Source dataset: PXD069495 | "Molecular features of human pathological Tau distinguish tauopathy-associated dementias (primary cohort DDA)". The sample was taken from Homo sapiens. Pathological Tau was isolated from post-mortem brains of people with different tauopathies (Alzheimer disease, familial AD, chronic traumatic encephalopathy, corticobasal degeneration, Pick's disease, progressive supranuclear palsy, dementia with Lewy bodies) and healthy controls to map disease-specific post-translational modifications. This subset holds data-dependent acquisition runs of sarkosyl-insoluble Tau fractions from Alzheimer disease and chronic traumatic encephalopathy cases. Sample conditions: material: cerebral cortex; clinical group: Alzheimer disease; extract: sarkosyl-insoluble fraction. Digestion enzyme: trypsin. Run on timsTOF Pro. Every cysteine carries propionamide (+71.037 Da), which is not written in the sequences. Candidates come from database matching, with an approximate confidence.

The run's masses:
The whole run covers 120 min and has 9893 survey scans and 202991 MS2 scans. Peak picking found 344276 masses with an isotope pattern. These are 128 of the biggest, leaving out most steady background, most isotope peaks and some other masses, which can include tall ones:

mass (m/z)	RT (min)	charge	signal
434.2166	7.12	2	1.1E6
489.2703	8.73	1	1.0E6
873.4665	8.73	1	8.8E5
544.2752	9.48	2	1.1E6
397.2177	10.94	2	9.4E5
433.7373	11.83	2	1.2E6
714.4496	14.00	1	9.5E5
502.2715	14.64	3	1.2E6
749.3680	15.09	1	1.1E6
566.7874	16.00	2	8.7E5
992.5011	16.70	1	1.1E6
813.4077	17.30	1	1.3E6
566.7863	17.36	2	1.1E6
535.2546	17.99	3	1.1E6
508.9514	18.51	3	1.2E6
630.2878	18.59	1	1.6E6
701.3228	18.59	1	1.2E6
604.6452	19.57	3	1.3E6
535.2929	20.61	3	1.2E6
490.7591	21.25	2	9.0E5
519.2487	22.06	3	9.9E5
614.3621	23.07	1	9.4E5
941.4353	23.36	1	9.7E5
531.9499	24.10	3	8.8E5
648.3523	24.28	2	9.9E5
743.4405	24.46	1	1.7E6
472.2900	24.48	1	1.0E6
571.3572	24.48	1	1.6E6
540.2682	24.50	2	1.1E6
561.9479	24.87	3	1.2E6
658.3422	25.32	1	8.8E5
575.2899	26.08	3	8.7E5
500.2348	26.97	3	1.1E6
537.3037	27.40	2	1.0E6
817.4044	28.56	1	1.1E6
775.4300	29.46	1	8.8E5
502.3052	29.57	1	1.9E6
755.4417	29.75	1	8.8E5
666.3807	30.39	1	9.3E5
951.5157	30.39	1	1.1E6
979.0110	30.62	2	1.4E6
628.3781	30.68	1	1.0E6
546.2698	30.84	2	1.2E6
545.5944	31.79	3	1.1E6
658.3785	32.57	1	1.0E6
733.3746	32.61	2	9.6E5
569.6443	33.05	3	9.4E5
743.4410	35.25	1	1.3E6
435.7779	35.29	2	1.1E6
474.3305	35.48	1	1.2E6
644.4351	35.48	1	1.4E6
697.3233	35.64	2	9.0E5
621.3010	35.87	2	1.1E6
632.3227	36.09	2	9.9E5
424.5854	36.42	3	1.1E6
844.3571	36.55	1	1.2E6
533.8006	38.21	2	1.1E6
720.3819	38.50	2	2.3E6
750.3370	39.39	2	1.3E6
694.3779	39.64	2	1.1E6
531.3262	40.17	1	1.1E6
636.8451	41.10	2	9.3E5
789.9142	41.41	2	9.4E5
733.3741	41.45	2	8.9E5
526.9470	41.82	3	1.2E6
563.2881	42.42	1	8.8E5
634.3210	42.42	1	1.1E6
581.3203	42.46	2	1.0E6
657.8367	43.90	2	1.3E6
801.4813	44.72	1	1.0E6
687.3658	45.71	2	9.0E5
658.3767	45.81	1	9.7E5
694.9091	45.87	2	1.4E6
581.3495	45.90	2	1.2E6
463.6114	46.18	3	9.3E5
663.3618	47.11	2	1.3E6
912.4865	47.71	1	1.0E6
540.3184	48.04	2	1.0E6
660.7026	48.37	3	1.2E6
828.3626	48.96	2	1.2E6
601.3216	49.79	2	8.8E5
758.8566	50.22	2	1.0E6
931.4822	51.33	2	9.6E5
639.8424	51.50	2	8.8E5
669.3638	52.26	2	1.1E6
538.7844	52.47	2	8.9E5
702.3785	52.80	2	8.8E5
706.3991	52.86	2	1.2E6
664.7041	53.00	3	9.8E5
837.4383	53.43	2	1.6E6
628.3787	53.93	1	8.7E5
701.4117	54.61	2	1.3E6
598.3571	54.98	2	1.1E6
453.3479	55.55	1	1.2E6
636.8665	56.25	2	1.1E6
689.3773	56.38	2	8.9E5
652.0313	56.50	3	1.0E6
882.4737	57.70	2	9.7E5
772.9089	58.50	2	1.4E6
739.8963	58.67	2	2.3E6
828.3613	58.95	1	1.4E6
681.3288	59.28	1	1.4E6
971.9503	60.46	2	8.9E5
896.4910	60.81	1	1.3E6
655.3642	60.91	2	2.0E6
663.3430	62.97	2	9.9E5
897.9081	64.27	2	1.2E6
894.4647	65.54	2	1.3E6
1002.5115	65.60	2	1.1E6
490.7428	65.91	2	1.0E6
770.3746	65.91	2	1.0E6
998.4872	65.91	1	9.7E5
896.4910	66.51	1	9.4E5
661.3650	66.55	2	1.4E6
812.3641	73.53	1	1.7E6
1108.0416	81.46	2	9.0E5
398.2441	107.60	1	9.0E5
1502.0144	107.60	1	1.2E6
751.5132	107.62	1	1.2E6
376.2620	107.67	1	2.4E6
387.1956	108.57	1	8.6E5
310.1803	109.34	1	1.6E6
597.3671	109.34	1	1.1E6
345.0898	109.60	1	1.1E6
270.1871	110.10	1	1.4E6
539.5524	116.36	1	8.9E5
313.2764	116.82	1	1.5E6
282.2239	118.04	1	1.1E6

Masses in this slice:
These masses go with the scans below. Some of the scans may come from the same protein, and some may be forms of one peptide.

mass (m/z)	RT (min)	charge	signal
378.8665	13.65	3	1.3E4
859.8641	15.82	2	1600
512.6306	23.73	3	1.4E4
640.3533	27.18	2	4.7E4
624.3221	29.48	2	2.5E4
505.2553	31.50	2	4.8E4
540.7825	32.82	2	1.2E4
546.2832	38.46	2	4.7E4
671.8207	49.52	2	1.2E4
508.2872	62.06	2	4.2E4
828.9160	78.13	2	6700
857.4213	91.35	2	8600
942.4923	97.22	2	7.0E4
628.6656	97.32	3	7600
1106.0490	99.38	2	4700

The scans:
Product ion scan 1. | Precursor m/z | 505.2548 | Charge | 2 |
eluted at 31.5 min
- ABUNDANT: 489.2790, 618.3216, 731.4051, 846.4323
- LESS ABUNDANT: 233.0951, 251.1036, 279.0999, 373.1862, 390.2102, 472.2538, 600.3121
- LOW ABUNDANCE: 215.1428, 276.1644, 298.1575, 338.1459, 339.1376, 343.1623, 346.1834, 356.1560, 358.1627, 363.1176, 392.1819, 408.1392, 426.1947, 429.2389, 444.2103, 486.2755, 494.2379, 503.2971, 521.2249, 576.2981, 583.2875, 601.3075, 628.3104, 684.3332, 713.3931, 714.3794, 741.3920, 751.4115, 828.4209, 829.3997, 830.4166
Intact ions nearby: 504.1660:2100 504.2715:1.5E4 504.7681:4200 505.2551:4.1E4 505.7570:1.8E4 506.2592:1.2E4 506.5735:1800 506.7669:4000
Fragment annotation: y2 = 276.1644; y3 = 390.2102; y4 = 489.2790; y5 = 618.3216; y6 = 731.4051; y7 = 846.4323; b2 = 279.0999; b3 = 392.1819; b4 = 521.2249; y3-NH3 = 373.1862; y4-NH3 = 472.2538; y5-H2O = 600.3121; y6-H2O = 713.3931; y6-NH3 = 714.3794; y7-H2O = 828.4209; y7-NH3 = 829.3997; a2 = 251.1036; EVN internal = 343.1623; DIE internal = 358.1627; EVNT internal = 444.2103
Likeliest peptide: YDIEVNTR [almost certain, 99%]
Source protein: Flotillin-1 (FLOT1, O75955)

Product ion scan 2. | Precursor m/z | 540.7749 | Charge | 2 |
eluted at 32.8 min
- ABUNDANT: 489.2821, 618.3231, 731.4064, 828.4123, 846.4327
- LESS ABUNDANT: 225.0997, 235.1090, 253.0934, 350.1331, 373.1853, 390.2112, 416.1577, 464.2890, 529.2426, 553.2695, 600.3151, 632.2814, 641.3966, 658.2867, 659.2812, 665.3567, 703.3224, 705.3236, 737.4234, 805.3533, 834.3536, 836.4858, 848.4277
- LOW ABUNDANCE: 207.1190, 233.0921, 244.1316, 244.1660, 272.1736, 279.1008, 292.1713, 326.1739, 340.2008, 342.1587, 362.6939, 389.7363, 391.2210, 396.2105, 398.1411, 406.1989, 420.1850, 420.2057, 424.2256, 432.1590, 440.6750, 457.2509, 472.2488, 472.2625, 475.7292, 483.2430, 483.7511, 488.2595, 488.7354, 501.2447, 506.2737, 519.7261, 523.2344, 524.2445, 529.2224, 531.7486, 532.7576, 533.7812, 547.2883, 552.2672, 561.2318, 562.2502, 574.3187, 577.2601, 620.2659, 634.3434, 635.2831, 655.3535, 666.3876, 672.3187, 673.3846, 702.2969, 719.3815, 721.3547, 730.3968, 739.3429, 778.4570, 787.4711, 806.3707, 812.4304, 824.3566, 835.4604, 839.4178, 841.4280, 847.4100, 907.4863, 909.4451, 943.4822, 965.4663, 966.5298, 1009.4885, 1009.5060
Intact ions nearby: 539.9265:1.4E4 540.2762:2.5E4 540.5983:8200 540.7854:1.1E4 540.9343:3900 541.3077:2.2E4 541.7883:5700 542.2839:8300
Compared with scan 1, this peptide measures about 71.04 Da heavier. The peaks in common include that scan's y3, y4, y5, y6 and y7. Moved by the same mass: scan 1's b2 to 350.1331 (b3 here).
Fragment annotation: y3 = 390.2112; y4 = 489.2821; y5 = 618.3231; y6 = 731.4064; y7 = 846.4327; y8 = 1009.4885; b2 = 235.1090; b3 = 350.1331; y3-NH3 = 373.1853; y4-NH3 = 472.2488; y5-H2O = 600.3151; y7-H2O = 828.4123; YD internal = 279.1008
Likeliest peptide: AYDIEVNTR [almost certain, 99%]
Source protein: Flotillin-1 (FLOT1, O75955)

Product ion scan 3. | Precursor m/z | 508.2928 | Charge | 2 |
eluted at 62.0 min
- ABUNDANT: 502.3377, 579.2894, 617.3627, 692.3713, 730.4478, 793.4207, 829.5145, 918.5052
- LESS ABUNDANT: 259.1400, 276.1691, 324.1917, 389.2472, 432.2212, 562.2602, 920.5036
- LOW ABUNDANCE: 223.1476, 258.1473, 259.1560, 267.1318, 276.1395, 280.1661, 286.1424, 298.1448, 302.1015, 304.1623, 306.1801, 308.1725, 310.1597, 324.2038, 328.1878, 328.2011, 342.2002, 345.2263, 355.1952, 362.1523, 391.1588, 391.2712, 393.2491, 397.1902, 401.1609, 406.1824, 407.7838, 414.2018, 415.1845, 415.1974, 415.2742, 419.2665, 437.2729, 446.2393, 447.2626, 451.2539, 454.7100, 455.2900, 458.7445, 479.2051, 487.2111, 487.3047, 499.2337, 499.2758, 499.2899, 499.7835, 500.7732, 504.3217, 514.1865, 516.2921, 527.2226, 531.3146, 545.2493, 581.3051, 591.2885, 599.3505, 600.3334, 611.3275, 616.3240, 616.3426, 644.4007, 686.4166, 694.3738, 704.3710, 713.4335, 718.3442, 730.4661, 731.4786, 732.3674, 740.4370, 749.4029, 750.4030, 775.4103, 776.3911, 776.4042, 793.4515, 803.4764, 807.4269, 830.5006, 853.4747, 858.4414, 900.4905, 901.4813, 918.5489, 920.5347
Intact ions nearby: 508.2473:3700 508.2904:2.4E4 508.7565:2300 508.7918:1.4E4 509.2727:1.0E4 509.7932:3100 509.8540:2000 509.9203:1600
Fragment annotation: y2 = 276.1691; y3 = 389.2472; y4 = 502.3377; y5 = 617.3627; y6 = 730.4478; y7 = 829.5145; b3 = 286.1424; y2-NH3 = 259.1400; y5-H2O = 599.3505; y5-NH3 = 600.3334; a3 = 258.1473; precursor-H2O++ = 499.2899; precursor-NH3++ = 499.7835; VLD internal = 328.1878; LDIL internal = 455.2900
Likeliest peptide: GEVLDILTR [almost certain, 99%]
Source protein: Flotillin-1 (FLOT1, O75955)

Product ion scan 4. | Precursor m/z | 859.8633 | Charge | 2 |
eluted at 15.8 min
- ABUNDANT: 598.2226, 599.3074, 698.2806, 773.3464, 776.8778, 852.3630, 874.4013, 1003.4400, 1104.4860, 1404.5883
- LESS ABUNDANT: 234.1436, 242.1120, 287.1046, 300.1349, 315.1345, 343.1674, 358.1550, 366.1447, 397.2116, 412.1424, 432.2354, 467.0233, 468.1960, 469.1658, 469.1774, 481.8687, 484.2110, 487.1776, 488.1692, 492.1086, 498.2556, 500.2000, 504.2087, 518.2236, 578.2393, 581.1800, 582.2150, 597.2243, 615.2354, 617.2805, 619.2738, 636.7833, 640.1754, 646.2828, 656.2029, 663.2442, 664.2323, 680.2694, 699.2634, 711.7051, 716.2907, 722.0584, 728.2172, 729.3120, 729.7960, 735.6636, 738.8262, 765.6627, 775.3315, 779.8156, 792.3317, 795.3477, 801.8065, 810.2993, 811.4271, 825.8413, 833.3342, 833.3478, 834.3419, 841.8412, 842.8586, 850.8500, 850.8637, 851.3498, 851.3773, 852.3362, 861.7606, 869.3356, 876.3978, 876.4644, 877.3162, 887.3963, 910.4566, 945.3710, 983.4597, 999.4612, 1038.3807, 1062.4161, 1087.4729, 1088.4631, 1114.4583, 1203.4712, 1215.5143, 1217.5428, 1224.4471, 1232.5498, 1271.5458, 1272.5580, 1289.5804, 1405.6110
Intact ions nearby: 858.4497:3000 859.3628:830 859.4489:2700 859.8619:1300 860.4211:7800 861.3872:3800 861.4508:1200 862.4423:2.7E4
Fragment annotation: y2 = 234.1436; y3 = 397.2116; y4 = 498.2556; y5 = 599.3074; y6 = 773.3464; y7 = 874.4013; y8 = 1003.4400; y9 = 1104.4860; y10 = 1232.5498; y11 = 1289.5804; y12 = 1404.5883; y14++ = 795.3477; b3 = 315.1345; b5 = 487.1776; b6 = 615.2354; b7 = 716.2907; y9-NH3 = 1087.4729; y10-NH3 = 1215.5143; y11-H2O = 1271.5458; y11-NH3 = 1272.5580; y11-NH3++ = 636.7833; y13-H2O++ = 729.3120; y13-NH3++ = 729.7960; b4-H2O = 412.1424; b5-H2O = 469.1658; b6-H2O = 597.2243; b7-H2O = 698.2806; b7-NH3 = 699.2634; b11-H2O = 1203.4712; precursor-H2O++ = 850.8637; precursor-NH3++ = 851.3498
Likeliest peptide: ENADGQTETCTTYSK [almost certain, 99%]
Source protein: Phagosome assembly factor 1 (PHAF1, Q9BSU1)

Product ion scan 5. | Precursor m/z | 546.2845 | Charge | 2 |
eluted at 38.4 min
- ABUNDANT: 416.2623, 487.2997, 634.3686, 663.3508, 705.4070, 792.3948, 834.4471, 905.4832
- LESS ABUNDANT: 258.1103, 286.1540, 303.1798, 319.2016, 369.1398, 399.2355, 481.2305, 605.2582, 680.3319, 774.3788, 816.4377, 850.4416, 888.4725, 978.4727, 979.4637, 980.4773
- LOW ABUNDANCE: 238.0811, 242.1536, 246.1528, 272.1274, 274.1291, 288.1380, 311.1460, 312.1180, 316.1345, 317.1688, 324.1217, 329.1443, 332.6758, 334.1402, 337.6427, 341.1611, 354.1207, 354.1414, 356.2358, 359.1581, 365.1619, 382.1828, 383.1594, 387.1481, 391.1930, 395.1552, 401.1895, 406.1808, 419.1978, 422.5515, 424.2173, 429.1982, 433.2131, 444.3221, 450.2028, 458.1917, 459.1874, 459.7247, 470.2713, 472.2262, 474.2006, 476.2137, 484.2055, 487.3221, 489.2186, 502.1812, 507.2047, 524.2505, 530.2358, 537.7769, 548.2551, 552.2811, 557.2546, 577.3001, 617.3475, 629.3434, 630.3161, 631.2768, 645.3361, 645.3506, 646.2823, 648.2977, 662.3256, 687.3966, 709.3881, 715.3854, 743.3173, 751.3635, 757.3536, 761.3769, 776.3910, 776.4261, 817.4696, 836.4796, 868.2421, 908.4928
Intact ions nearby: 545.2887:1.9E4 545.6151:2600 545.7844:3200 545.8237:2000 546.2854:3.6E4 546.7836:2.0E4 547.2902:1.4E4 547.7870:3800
Fragment annotation: y2 = 246.1528; y3 = 303.1798; y4 = 416.2623; y5 = 487.2997; y6 = 634.3686; y7 = 705.4070; y8 = 834.4471; y9 = 905.4832; b3 = 258.1103; b4 = 387.1481; b5 = 458.1917; b6 = 605.2582; y3-NH3 = 286.1540; y4-NH3 = 399.2355; y5-NH3 = 470.2713; y6-NH3 = 617.3475; y8-H2O = 816.4377; y9-NH3 = 888.4725; b4-H2O = 369.1398; a4 = 359.1581
Likeliest peptide: GEAEAFAIGAR [almost certain, 99%]
Source protein: Flotillin-1 (FLOT1, O75955)

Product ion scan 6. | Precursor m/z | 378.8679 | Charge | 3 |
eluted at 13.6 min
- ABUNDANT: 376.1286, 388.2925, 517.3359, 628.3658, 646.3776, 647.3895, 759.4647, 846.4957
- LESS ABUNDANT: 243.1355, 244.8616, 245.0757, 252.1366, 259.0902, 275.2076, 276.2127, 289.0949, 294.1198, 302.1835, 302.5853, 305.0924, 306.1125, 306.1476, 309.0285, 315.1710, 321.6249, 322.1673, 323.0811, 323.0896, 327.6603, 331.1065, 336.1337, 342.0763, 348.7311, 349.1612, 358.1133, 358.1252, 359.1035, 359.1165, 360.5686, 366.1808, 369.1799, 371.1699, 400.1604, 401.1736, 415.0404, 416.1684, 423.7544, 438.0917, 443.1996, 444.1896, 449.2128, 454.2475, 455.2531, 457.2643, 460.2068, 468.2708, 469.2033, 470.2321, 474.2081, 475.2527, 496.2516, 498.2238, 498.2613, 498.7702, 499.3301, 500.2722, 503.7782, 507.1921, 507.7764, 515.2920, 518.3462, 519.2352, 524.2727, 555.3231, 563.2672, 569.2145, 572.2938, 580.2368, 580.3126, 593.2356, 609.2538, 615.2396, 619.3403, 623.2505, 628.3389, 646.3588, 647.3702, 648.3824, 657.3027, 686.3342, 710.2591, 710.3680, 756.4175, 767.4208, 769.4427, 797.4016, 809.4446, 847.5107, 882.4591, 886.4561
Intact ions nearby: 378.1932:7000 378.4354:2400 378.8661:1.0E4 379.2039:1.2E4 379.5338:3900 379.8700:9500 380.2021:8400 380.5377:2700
Fragment annotation: y2 = 275.2076; y3 = 388.2925; y4 = 517.3359; y5 = 646.3776; y6 = 759.4647; y7 = 846.4957; y7++ = 423.7544; b2 = 289.0949; b3 = 376.1286; y4-H2O = 499.3301; y5-H2O = 628.3658; b3-NH3 = 359.1035; EEIK internal = 500.2722
Likeliest peptide: NCSIEEIKK [almost certain, 99%]
Source protein: Caspase activity and apoptosis inhibitor 1 (CAAP1, Q9H8G2)

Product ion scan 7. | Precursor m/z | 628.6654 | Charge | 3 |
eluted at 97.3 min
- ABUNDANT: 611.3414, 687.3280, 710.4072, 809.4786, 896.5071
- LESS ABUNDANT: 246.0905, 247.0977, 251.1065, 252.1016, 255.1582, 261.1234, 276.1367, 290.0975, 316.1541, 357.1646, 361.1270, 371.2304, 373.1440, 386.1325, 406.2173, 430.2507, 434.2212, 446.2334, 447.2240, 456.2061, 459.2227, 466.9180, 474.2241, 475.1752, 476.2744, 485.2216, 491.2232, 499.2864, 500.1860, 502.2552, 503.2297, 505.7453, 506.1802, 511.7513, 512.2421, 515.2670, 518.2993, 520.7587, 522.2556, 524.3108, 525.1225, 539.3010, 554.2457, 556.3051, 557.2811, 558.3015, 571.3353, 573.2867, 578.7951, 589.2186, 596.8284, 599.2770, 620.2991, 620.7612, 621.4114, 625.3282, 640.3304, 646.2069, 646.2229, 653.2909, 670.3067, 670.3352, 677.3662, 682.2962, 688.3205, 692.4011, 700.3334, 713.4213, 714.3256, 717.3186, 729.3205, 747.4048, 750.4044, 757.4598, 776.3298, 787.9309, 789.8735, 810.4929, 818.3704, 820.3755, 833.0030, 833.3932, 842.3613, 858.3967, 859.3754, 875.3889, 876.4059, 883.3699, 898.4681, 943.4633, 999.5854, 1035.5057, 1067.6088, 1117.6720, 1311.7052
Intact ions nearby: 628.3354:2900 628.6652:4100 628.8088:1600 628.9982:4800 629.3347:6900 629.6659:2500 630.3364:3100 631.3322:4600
Fragment annotation: y4 = 524.3108; y5 = 611.3414; y6 = 710.4072; y7 = 809.4786; y8 = 896.5071; y12 = 1311.7052; b5 = 474.2241; b6 = 573.2867; b7 = 687.3280; b8 = 818.3704; b9 = 875.3889; y6-H2O = 692.4011; y17-NH3++ = 898.4681; b5-H2O = 456.2061; b7-NH3 = 670.3067; NM internal = 246.0905; SSD internal = 290.0975
Likeliest peptide: ASSDLVNMGISVVSYTLK [almost certain, 99%]
Source protein: Flotillin-1 (FLOT1, O75955)

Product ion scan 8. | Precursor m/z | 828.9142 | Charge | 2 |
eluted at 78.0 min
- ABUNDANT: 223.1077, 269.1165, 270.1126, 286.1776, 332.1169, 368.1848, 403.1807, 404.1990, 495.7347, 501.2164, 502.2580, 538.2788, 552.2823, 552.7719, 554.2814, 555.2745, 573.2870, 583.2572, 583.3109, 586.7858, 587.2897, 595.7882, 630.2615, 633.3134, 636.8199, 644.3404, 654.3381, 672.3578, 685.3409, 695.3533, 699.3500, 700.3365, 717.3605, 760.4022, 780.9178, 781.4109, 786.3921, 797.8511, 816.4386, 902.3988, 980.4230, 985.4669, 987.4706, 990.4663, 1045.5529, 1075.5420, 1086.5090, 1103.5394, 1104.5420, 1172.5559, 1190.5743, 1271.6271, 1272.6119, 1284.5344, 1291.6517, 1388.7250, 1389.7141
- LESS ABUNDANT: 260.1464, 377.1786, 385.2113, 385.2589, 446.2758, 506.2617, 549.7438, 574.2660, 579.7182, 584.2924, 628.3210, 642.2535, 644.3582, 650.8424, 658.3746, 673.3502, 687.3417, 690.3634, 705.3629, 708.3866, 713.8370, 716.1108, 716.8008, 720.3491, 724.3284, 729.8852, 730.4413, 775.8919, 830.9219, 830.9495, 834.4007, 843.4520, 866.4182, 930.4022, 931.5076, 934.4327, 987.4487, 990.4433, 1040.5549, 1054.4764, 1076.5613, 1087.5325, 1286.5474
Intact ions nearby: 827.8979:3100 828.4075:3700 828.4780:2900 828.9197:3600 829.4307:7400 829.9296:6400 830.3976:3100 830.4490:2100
Fragment annotation: y2 = 269.1165; y3 = 368.1848; y5 = 554.2814; y9 = 985.4669; b6 = 573.2870; b7 = 672.3578; b8 = 786.3921; b10 = 990.4663; b11 = 1103.5394; b12 = 1190.5743; b14 = 1388.7250; b6-H2O = 555.2745; b7-H2O = 654.3381; b11-NH3 = 1086.5090; b12-H2O = 1172.5559; b13-H2O = 1271.6271; b13-NH3 = 1272.6119; a7 = 644.3582; a11 = 1075.5420; SVV internal = 286.1776; SSDL internal = 403.1807; b11 M+1 = 1104.5420
Likeliest peptide: VASSDLVNM(ox)GISVVSY [almost certain, 99%]
Source protein: Flotillin-1 (FLOT1, O75955)

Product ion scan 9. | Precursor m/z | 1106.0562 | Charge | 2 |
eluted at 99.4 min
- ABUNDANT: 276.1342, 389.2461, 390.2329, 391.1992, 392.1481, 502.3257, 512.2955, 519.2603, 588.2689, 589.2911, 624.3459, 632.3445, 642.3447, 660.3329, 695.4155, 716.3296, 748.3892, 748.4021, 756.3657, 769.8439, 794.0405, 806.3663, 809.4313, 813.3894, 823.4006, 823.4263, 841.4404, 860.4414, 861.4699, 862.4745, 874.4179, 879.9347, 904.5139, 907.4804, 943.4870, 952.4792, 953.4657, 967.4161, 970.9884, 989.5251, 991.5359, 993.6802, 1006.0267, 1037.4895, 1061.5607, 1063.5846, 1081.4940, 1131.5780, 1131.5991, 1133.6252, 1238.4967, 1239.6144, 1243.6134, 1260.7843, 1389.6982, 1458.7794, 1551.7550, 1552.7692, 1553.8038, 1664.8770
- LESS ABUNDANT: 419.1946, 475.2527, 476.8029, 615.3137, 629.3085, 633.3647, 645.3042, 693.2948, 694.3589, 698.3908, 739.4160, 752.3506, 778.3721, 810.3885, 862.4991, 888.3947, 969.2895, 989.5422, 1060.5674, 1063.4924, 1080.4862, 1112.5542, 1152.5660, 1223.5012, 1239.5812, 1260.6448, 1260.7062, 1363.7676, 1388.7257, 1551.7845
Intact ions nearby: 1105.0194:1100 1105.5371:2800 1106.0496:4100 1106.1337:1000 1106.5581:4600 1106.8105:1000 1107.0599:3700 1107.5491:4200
Fragment annotation: y3 = 389.2461; y4 = 502.3257; y5 = 633.3647; y6 = 748.3892; y7 = 861.4699; y8 = 989.5251; y9 = 1060.5674; y10 = 1131.5991; y11 = 1260.6448; y12 = 1388.7257; y13 = 1551.7845; y14 = 1664.8770; y17++ = 1006.0267; b4 = 419.1946; b6 = 660.3329; b7 = 823.4006; b9 = 1080.4862; y11-NH3 = 1243.6134; b7-NH3 = 806.3663; b9-NH3 = 1063.4924; a4 = 391.1992; a6 = 632.3445
Likeliest peptide: AEAFQLYQEAAQLDMLLEK [almost certain, 99%]
Source protein: Flotillin-1 (FLOT1, O75955)

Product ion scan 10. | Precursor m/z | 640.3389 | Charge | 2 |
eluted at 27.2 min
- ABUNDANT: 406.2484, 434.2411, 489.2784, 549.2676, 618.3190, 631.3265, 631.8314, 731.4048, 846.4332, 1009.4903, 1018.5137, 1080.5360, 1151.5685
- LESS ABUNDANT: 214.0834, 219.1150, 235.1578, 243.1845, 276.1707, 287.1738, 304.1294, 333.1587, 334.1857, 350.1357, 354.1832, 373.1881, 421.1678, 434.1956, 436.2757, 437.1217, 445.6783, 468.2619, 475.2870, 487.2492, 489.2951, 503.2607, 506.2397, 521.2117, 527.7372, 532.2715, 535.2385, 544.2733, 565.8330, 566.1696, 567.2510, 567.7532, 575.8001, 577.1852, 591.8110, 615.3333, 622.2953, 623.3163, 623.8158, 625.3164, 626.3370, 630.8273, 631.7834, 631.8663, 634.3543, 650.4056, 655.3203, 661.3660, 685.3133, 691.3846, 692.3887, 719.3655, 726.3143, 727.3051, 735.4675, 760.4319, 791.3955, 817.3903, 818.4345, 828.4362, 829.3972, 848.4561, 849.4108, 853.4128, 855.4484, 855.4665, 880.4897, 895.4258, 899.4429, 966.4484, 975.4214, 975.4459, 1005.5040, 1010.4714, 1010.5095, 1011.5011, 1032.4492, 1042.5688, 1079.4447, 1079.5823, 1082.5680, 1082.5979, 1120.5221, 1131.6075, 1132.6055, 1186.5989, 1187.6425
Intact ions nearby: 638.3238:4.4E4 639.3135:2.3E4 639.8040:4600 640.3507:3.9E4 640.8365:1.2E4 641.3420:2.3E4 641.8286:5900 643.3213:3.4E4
Against scan 2, this peptide measures about 199.13 Da heavier. Recurring here: scan 2's y4, y5, y6, y7 and y8. Shifted by that mass: that scan's b2 to 434.2411 (b4 here), b3 to 549.2676 (b5 here).
Fragment annotation: y2 = 276.1707; y4 = 489.2784; y5 = 618.3190; y6 = 731.4048; y7 = 846.4332; y8 = 1009.4903; y9 = 1080.5360; y10 = 1151.5685; b4 = 434.2411; b5 = 549.2676; b7 = 791.3955; b10-H2O++ = 544.2733; a3 = 243.1845; a4 = 406.2484; precursor-H2O++ = 631.3265; AYD internal = 350.1357
Likeliest peptide: KAAYDIEVNTR [almost certain, 99%]
Source protein: Flotillin-1 (FLOT1, O75955)

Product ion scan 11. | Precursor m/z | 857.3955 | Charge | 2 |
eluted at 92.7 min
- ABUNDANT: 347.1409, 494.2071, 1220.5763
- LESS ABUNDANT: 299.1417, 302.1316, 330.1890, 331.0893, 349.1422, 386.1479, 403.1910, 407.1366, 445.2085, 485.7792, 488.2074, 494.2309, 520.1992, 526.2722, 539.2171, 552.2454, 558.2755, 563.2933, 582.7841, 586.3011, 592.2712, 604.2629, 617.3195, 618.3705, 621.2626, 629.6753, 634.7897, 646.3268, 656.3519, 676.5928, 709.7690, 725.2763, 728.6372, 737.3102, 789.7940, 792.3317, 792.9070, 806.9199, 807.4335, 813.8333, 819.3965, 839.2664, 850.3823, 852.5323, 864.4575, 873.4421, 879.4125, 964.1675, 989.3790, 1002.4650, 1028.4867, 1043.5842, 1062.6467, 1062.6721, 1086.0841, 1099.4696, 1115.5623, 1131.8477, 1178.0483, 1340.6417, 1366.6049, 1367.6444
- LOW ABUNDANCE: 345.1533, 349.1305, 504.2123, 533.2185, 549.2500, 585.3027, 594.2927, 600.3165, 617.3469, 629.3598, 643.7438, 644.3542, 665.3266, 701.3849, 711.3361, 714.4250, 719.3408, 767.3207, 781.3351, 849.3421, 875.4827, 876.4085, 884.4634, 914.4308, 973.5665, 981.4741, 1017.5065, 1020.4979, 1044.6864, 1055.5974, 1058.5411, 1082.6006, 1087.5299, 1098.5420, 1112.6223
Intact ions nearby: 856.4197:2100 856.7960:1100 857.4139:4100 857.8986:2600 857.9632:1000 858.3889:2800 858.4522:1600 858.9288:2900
Fragment annotation: y3 = 347.1409; y4 = 494.2071; y6 = 767.3207; y9 = 1099.4696; b4 = 445.2085; b8 = 819.3965; b11 = 1220.5763; b12 = 1367.6444; FQCV internal = 549.2500; PIGGFQ internal = 600.3165
Likeliest peptide: FAEPIGGFQCVFPGC [almost certain, 99%]
Source protein: Protein phosphatase methylesterase 1 (PPME1, Q9Y570)

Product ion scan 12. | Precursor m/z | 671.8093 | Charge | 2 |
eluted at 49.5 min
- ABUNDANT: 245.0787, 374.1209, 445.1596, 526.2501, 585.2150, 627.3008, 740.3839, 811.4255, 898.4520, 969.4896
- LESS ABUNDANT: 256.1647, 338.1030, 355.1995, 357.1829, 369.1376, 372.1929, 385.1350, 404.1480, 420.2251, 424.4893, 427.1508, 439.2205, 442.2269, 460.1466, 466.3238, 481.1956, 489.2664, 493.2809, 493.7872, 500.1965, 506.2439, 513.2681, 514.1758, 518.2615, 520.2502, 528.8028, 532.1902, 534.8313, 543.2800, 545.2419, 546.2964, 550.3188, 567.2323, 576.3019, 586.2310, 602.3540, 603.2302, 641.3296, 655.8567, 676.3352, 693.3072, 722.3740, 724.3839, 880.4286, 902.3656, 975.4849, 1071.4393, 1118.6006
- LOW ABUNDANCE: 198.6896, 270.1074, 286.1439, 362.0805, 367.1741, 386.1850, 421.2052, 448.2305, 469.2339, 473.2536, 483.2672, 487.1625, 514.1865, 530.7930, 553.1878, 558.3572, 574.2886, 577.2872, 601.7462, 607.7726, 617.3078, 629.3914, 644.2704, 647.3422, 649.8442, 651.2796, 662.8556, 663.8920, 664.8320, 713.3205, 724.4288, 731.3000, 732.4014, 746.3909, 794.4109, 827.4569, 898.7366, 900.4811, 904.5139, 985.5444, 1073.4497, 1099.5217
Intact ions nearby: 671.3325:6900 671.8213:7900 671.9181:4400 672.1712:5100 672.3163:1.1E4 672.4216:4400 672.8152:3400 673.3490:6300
Fragment annotation: y3 = 439.2205; y4 = 526.2501; y5 = 627.3008; y6 = 740.3839; y7 = 811.4255; y8 = 898.4520; y9 = 969.4896; b2 = 245.0787; b3 = 374.1209; b4 = 445.1596; b5 = 532.1902; b6 = 603.2302; y3-H2O = 421.2052; y6-H2O = 722.3740; y8-H2O = 880.4286; b4-H2O = 427.1508; b5-H2O = 514.1758; b6-H2O = 585.2150; TSYE internal = 481.1956
Likeliest peptide: (ac)-SDEASAITSYEK [almost certain, 99%]
Source protein: Protein FAM199X (FAM199X, Q6PEV8)

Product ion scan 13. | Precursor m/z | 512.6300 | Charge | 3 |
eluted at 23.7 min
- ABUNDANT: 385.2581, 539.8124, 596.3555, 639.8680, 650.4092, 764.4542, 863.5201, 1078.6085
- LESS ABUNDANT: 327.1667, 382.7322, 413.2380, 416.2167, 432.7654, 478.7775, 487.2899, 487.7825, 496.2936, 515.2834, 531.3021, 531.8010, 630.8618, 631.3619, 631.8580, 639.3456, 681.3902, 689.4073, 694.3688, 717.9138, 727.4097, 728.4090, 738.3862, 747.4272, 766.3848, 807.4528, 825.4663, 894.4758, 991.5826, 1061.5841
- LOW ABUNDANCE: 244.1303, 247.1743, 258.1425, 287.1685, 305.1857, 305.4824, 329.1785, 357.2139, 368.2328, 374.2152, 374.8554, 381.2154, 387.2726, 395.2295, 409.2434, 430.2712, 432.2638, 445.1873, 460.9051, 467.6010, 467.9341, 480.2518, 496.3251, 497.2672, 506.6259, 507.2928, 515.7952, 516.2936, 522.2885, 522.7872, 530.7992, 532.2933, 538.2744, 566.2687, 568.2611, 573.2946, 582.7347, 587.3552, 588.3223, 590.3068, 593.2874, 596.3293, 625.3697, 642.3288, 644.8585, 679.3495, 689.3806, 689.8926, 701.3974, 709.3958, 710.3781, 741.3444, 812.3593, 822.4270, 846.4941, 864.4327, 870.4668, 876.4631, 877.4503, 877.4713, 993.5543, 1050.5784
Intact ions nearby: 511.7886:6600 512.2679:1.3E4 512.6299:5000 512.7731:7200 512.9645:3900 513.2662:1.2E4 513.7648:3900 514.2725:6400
Fragment annotation: y3 = 385.2581; y5 = 650.4092; y6 = 764.4542; y6++ = 382.7322; y7 = 863.5201; y7++ = 432.2638; y8 = 991.5826; y8++ = 496.2936; y9 = 1078.6085; y9++ = 539.8124; y10++ = 596.3555; y11++ = 639.8680; y12++ = 689.4073; y13++ = 717.9138; b3 = 258.1425; b13++ = 681.3902; y3-NH3 = 368.2328; y4-NH3 = 496.3251; y6-NH3 = 747.4272; y6-NH3++ = 374.2152; y7-NH3 = 846.4941; y8-NH3++ = 487.7825; y9-NH3 = 1061.5841; y9-H2O++ = 530.7992; y9-NH3++ = 531.3021; y10-H2O++ = 587.3552; y11-H2O++ = 630.8618; y11-NH3++ = 631.3619; y13-NH3++ = 709.3958; b4-H2O = 327.1667; precursor-H2O+++ = 506.6259; GVS internal = 244.1303; GVSI internal = 357.2139; SISQ internal = 416.2167; y9-NH3++ M+1 = 531.8010; y11-NH3++ M+1 = 631.8580
Likeliest peptide: TGVSISQVNHKPLR [almost certain, 99%]
Source protein: Flotillin-1 (FLOT1, O75955)

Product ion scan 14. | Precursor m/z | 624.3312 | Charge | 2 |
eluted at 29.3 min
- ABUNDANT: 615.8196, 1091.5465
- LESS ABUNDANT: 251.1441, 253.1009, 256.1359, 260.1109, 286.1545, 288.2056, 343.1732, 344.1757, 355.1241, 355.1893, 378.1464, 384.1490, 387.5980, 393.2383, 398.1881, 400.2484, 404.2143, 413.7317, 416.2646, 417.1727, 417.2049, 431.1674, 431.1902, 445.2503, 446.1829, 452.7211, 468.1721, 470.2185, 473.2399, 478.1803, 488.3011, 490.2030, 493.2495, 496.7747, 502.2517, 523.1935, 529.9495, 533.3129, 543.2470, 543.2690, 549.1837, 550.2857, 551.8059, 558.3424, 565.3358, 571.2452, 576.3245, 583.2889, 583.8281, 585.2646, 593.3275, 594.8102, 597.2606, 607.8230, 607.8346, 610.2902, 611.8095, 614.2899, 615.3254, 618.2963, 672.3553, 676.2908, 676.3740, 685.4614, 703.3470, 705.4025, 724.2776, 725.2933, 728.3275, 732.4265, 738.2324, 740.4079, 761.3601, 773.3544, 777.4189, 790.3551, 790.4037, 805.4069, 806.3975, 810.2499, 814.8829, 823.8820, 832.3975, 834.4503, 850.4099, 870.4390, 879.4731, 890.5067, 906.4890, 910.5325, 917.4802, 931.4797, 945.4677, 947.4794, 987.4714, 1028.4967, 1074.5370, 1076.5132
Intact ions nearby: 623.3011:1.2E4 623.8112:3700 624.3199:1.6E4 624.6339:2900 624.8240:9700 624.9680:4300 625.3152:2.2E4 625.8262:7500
Compared with scan 5, the neutral mass is about 156.09 Da heavier. Recurring here: scan 5's y4, y7 and y8. Moved by the same mass: that scan's b4 to 543.2470 (b5 here), b5 to 614.2899 (b6 here), b6 to 761.3601 (b7 here).
Fragment annotation: y4 = 416.2646; y7 = 705.4025; y8 = 834.4503; y11 = 1091.5465; b3 = 343.1732; b5 = 543.2470; b6 = 614.2899; b7 = 761.3601; b8 = 832.3975; b9 = 945.4677; b9++ = 473.2399; y3-NH3 = 286.1545; y11-NH3 = 1074.5370; b6-NH3 = 597.2606; b10-NH3++ = 493.2495; a9 = 917.4802; precursor-H2O++ = 615.3254; precursor-NH3++ = 615.8196
Likeliest peptide: RGEAEAFAIGAR [almost certain, 99%]
Source protein: Flotillin-1 (FLOT1, O75955)

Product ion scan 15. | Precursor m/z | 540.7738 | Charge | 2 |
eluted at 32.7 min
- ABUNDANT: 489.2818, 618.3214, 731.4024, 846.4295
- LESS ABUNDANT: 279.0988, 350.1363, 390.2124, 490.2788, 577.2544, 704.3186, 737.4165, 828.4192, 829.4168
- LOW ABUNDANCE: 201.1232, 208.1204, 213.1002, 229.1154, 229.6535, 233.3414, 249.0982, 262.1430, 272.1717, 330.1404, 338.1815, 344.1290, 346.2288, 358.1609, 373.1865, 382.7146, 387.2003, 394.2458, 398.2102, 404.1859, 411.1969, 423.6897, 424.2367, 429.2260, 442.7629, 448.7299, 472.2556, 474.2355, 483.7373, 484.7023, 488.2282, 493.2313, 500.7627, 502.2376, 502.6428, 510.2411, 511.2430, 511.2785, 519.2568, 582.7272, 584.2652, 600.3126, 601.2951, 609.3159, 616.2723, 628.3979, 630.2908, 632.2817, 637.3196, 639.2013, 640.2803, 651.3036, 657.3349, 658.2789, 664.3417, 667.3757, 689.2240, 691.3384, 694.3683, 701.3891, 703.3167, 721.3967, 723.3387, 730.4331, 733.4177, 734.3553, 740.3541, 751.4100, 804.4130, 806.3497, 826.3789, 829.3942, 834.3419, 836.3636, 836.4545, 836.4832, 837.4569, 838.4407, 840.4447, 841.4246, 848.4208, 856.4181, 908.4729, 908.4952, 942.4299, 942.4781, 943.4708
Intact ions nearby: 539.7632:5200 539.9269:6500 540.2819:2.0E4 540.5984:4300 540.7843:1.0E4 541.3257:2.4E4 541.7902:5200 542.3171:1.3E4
Same precursor as scan 2 and at about the same time. Shared peaks include scan 2's b3, y3, y4, y5, y6 and y7.
Fragment annotation: y3 = 390.2124; y4 = 489.2818; y5 = 618.3214; y6 = 731.4024; y7 = 846.4295; b3 = 350.1363; b6 = 691.3384; y3-NH3 = 373.1865; y4-NH3 = 472.2556; y5-H2O = 600.3126; y5-NH3 = 601.2951; y7-H2O = 828.4192; y7-NH3 = 829.3942; YD internal = 279.0988; DIE internal = 358.1609
Likeliest peptide: AYDIEVNTR [almost certain, 99%]
Source protein: Flotillin-1 (FLOT1, O75955)

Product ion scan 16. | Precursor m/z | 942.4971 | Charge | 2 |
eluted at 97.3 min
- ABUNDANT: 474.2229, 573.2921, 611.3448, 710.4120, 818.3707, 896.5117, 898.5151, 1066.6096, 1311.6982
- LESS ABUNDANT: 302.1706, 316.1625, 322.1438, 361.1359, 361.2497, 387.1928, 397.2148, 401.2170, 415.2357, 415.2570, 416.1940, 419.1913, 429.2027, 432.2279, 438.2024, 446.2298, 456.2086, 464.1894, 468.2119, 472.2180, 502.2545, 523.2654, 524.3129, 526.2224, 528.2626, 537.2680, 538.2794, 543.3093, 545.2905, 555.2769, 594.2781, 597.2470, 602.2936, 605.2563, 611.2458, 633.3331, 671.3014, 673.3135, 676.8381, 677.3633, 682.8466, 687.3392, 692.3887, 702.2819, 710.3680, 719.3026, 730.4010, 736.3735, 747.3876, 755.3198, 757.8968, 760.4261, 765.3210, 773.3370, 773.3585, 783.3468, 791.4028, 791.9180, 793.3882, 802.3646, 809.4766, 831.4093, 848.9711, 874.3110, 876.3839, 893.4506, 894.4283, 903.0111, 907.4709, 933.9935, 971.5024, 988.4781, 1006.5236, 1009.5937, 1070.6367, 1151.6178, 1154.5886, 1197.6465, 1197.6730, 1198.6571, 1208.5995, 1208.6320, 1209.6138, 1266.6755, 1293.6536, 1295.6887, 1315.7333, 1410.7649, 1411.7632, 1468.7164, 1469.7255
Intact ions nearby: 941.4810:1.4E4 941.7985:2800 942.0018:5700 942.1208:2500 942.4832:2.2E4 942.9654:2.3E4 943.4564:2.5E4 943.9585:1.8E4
Same neutral mass as scan 7, at another charge and at about the same time. The peaks in common include scan 7's b7, b8, y4, y5, y6, y7, y8 and y12.
Fragment annotation: y3 = 361.2497; y4 = 524.3129; y5 = 611.3448; y6 = 710.4120; y7 = 809.4766; y8 = 896.5117; y9 = 1009.5937; y10 = 1066.6096; y11 = 1197.6465; y12 = 1311.6982; y13 = 1410.7649; b4 = 361.1359; b5 = 474.2229; b6 = 573.2921; b7 = 687.3392; b8 = 818.3707; b10 = 988.4781; y6-H2O = 692.3887; b5-H2O = 456.2086; b6-H2O = 555.2769; a6 = 545.2905; precursor-NH3++ = 933.9935; NMGI internal = 416.1940
Likeliest peptide: ASSDLVNMGISVVSYTLK [almost certain, 99%]
Source protein: Flotillin-1 (FLOT1, O75955)

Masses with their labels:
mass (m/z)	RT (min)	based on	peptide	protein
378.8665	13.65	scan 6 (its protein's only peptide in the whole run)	NCSIEEIKK	CAAP1 (rests on one peptide)
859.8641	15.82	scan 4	ENADGQTETCTTYSK	PHAF1
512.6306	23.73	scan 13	TGVSISQVNHKPLR	FLOT1
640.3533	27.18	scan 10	KAAYDIEVNTR	FLOT1
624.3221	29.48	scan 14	RGEAEAFAIGAR	FLOT1
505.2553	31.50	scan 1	YDIEVNTR	FLOT1
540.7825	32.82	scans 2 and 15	AYDIEVNTR	FLOT1
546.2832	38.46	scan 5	GEAEAFAIGAR	FLOT1
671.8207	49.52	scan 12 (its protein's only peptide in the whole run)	(ac)-SDEASAITSYEK	FAM199X (rests on one peptide)
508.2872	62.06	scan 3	GEVLDILTR	FLOT1
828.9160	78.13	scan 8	VASSDLVNM(ox)GISVVSY	FLOT1
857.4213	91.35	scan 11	FAEPIGGFQCVFPGC	PPME1
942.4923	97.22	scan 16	ASSDLVNMGISVVSYTLK	FLOT1
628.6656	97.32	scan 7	ASSDLVNMGISVVSYTLK	FLOT1
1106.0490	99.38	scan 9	AEAFQLYQEAAQLDMLLEK	FLOT1

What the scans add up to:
- Scans 1, 2, 3, 5, 7, 8, 9, 10, 13, 14, 15 and 16: 10 peptides of Flotillin-1 (FLOT1, O75955). These scans cover residues 134-152, 220-230, 319-330, 342-360, 395-403 and 412-425 of its 427 residues.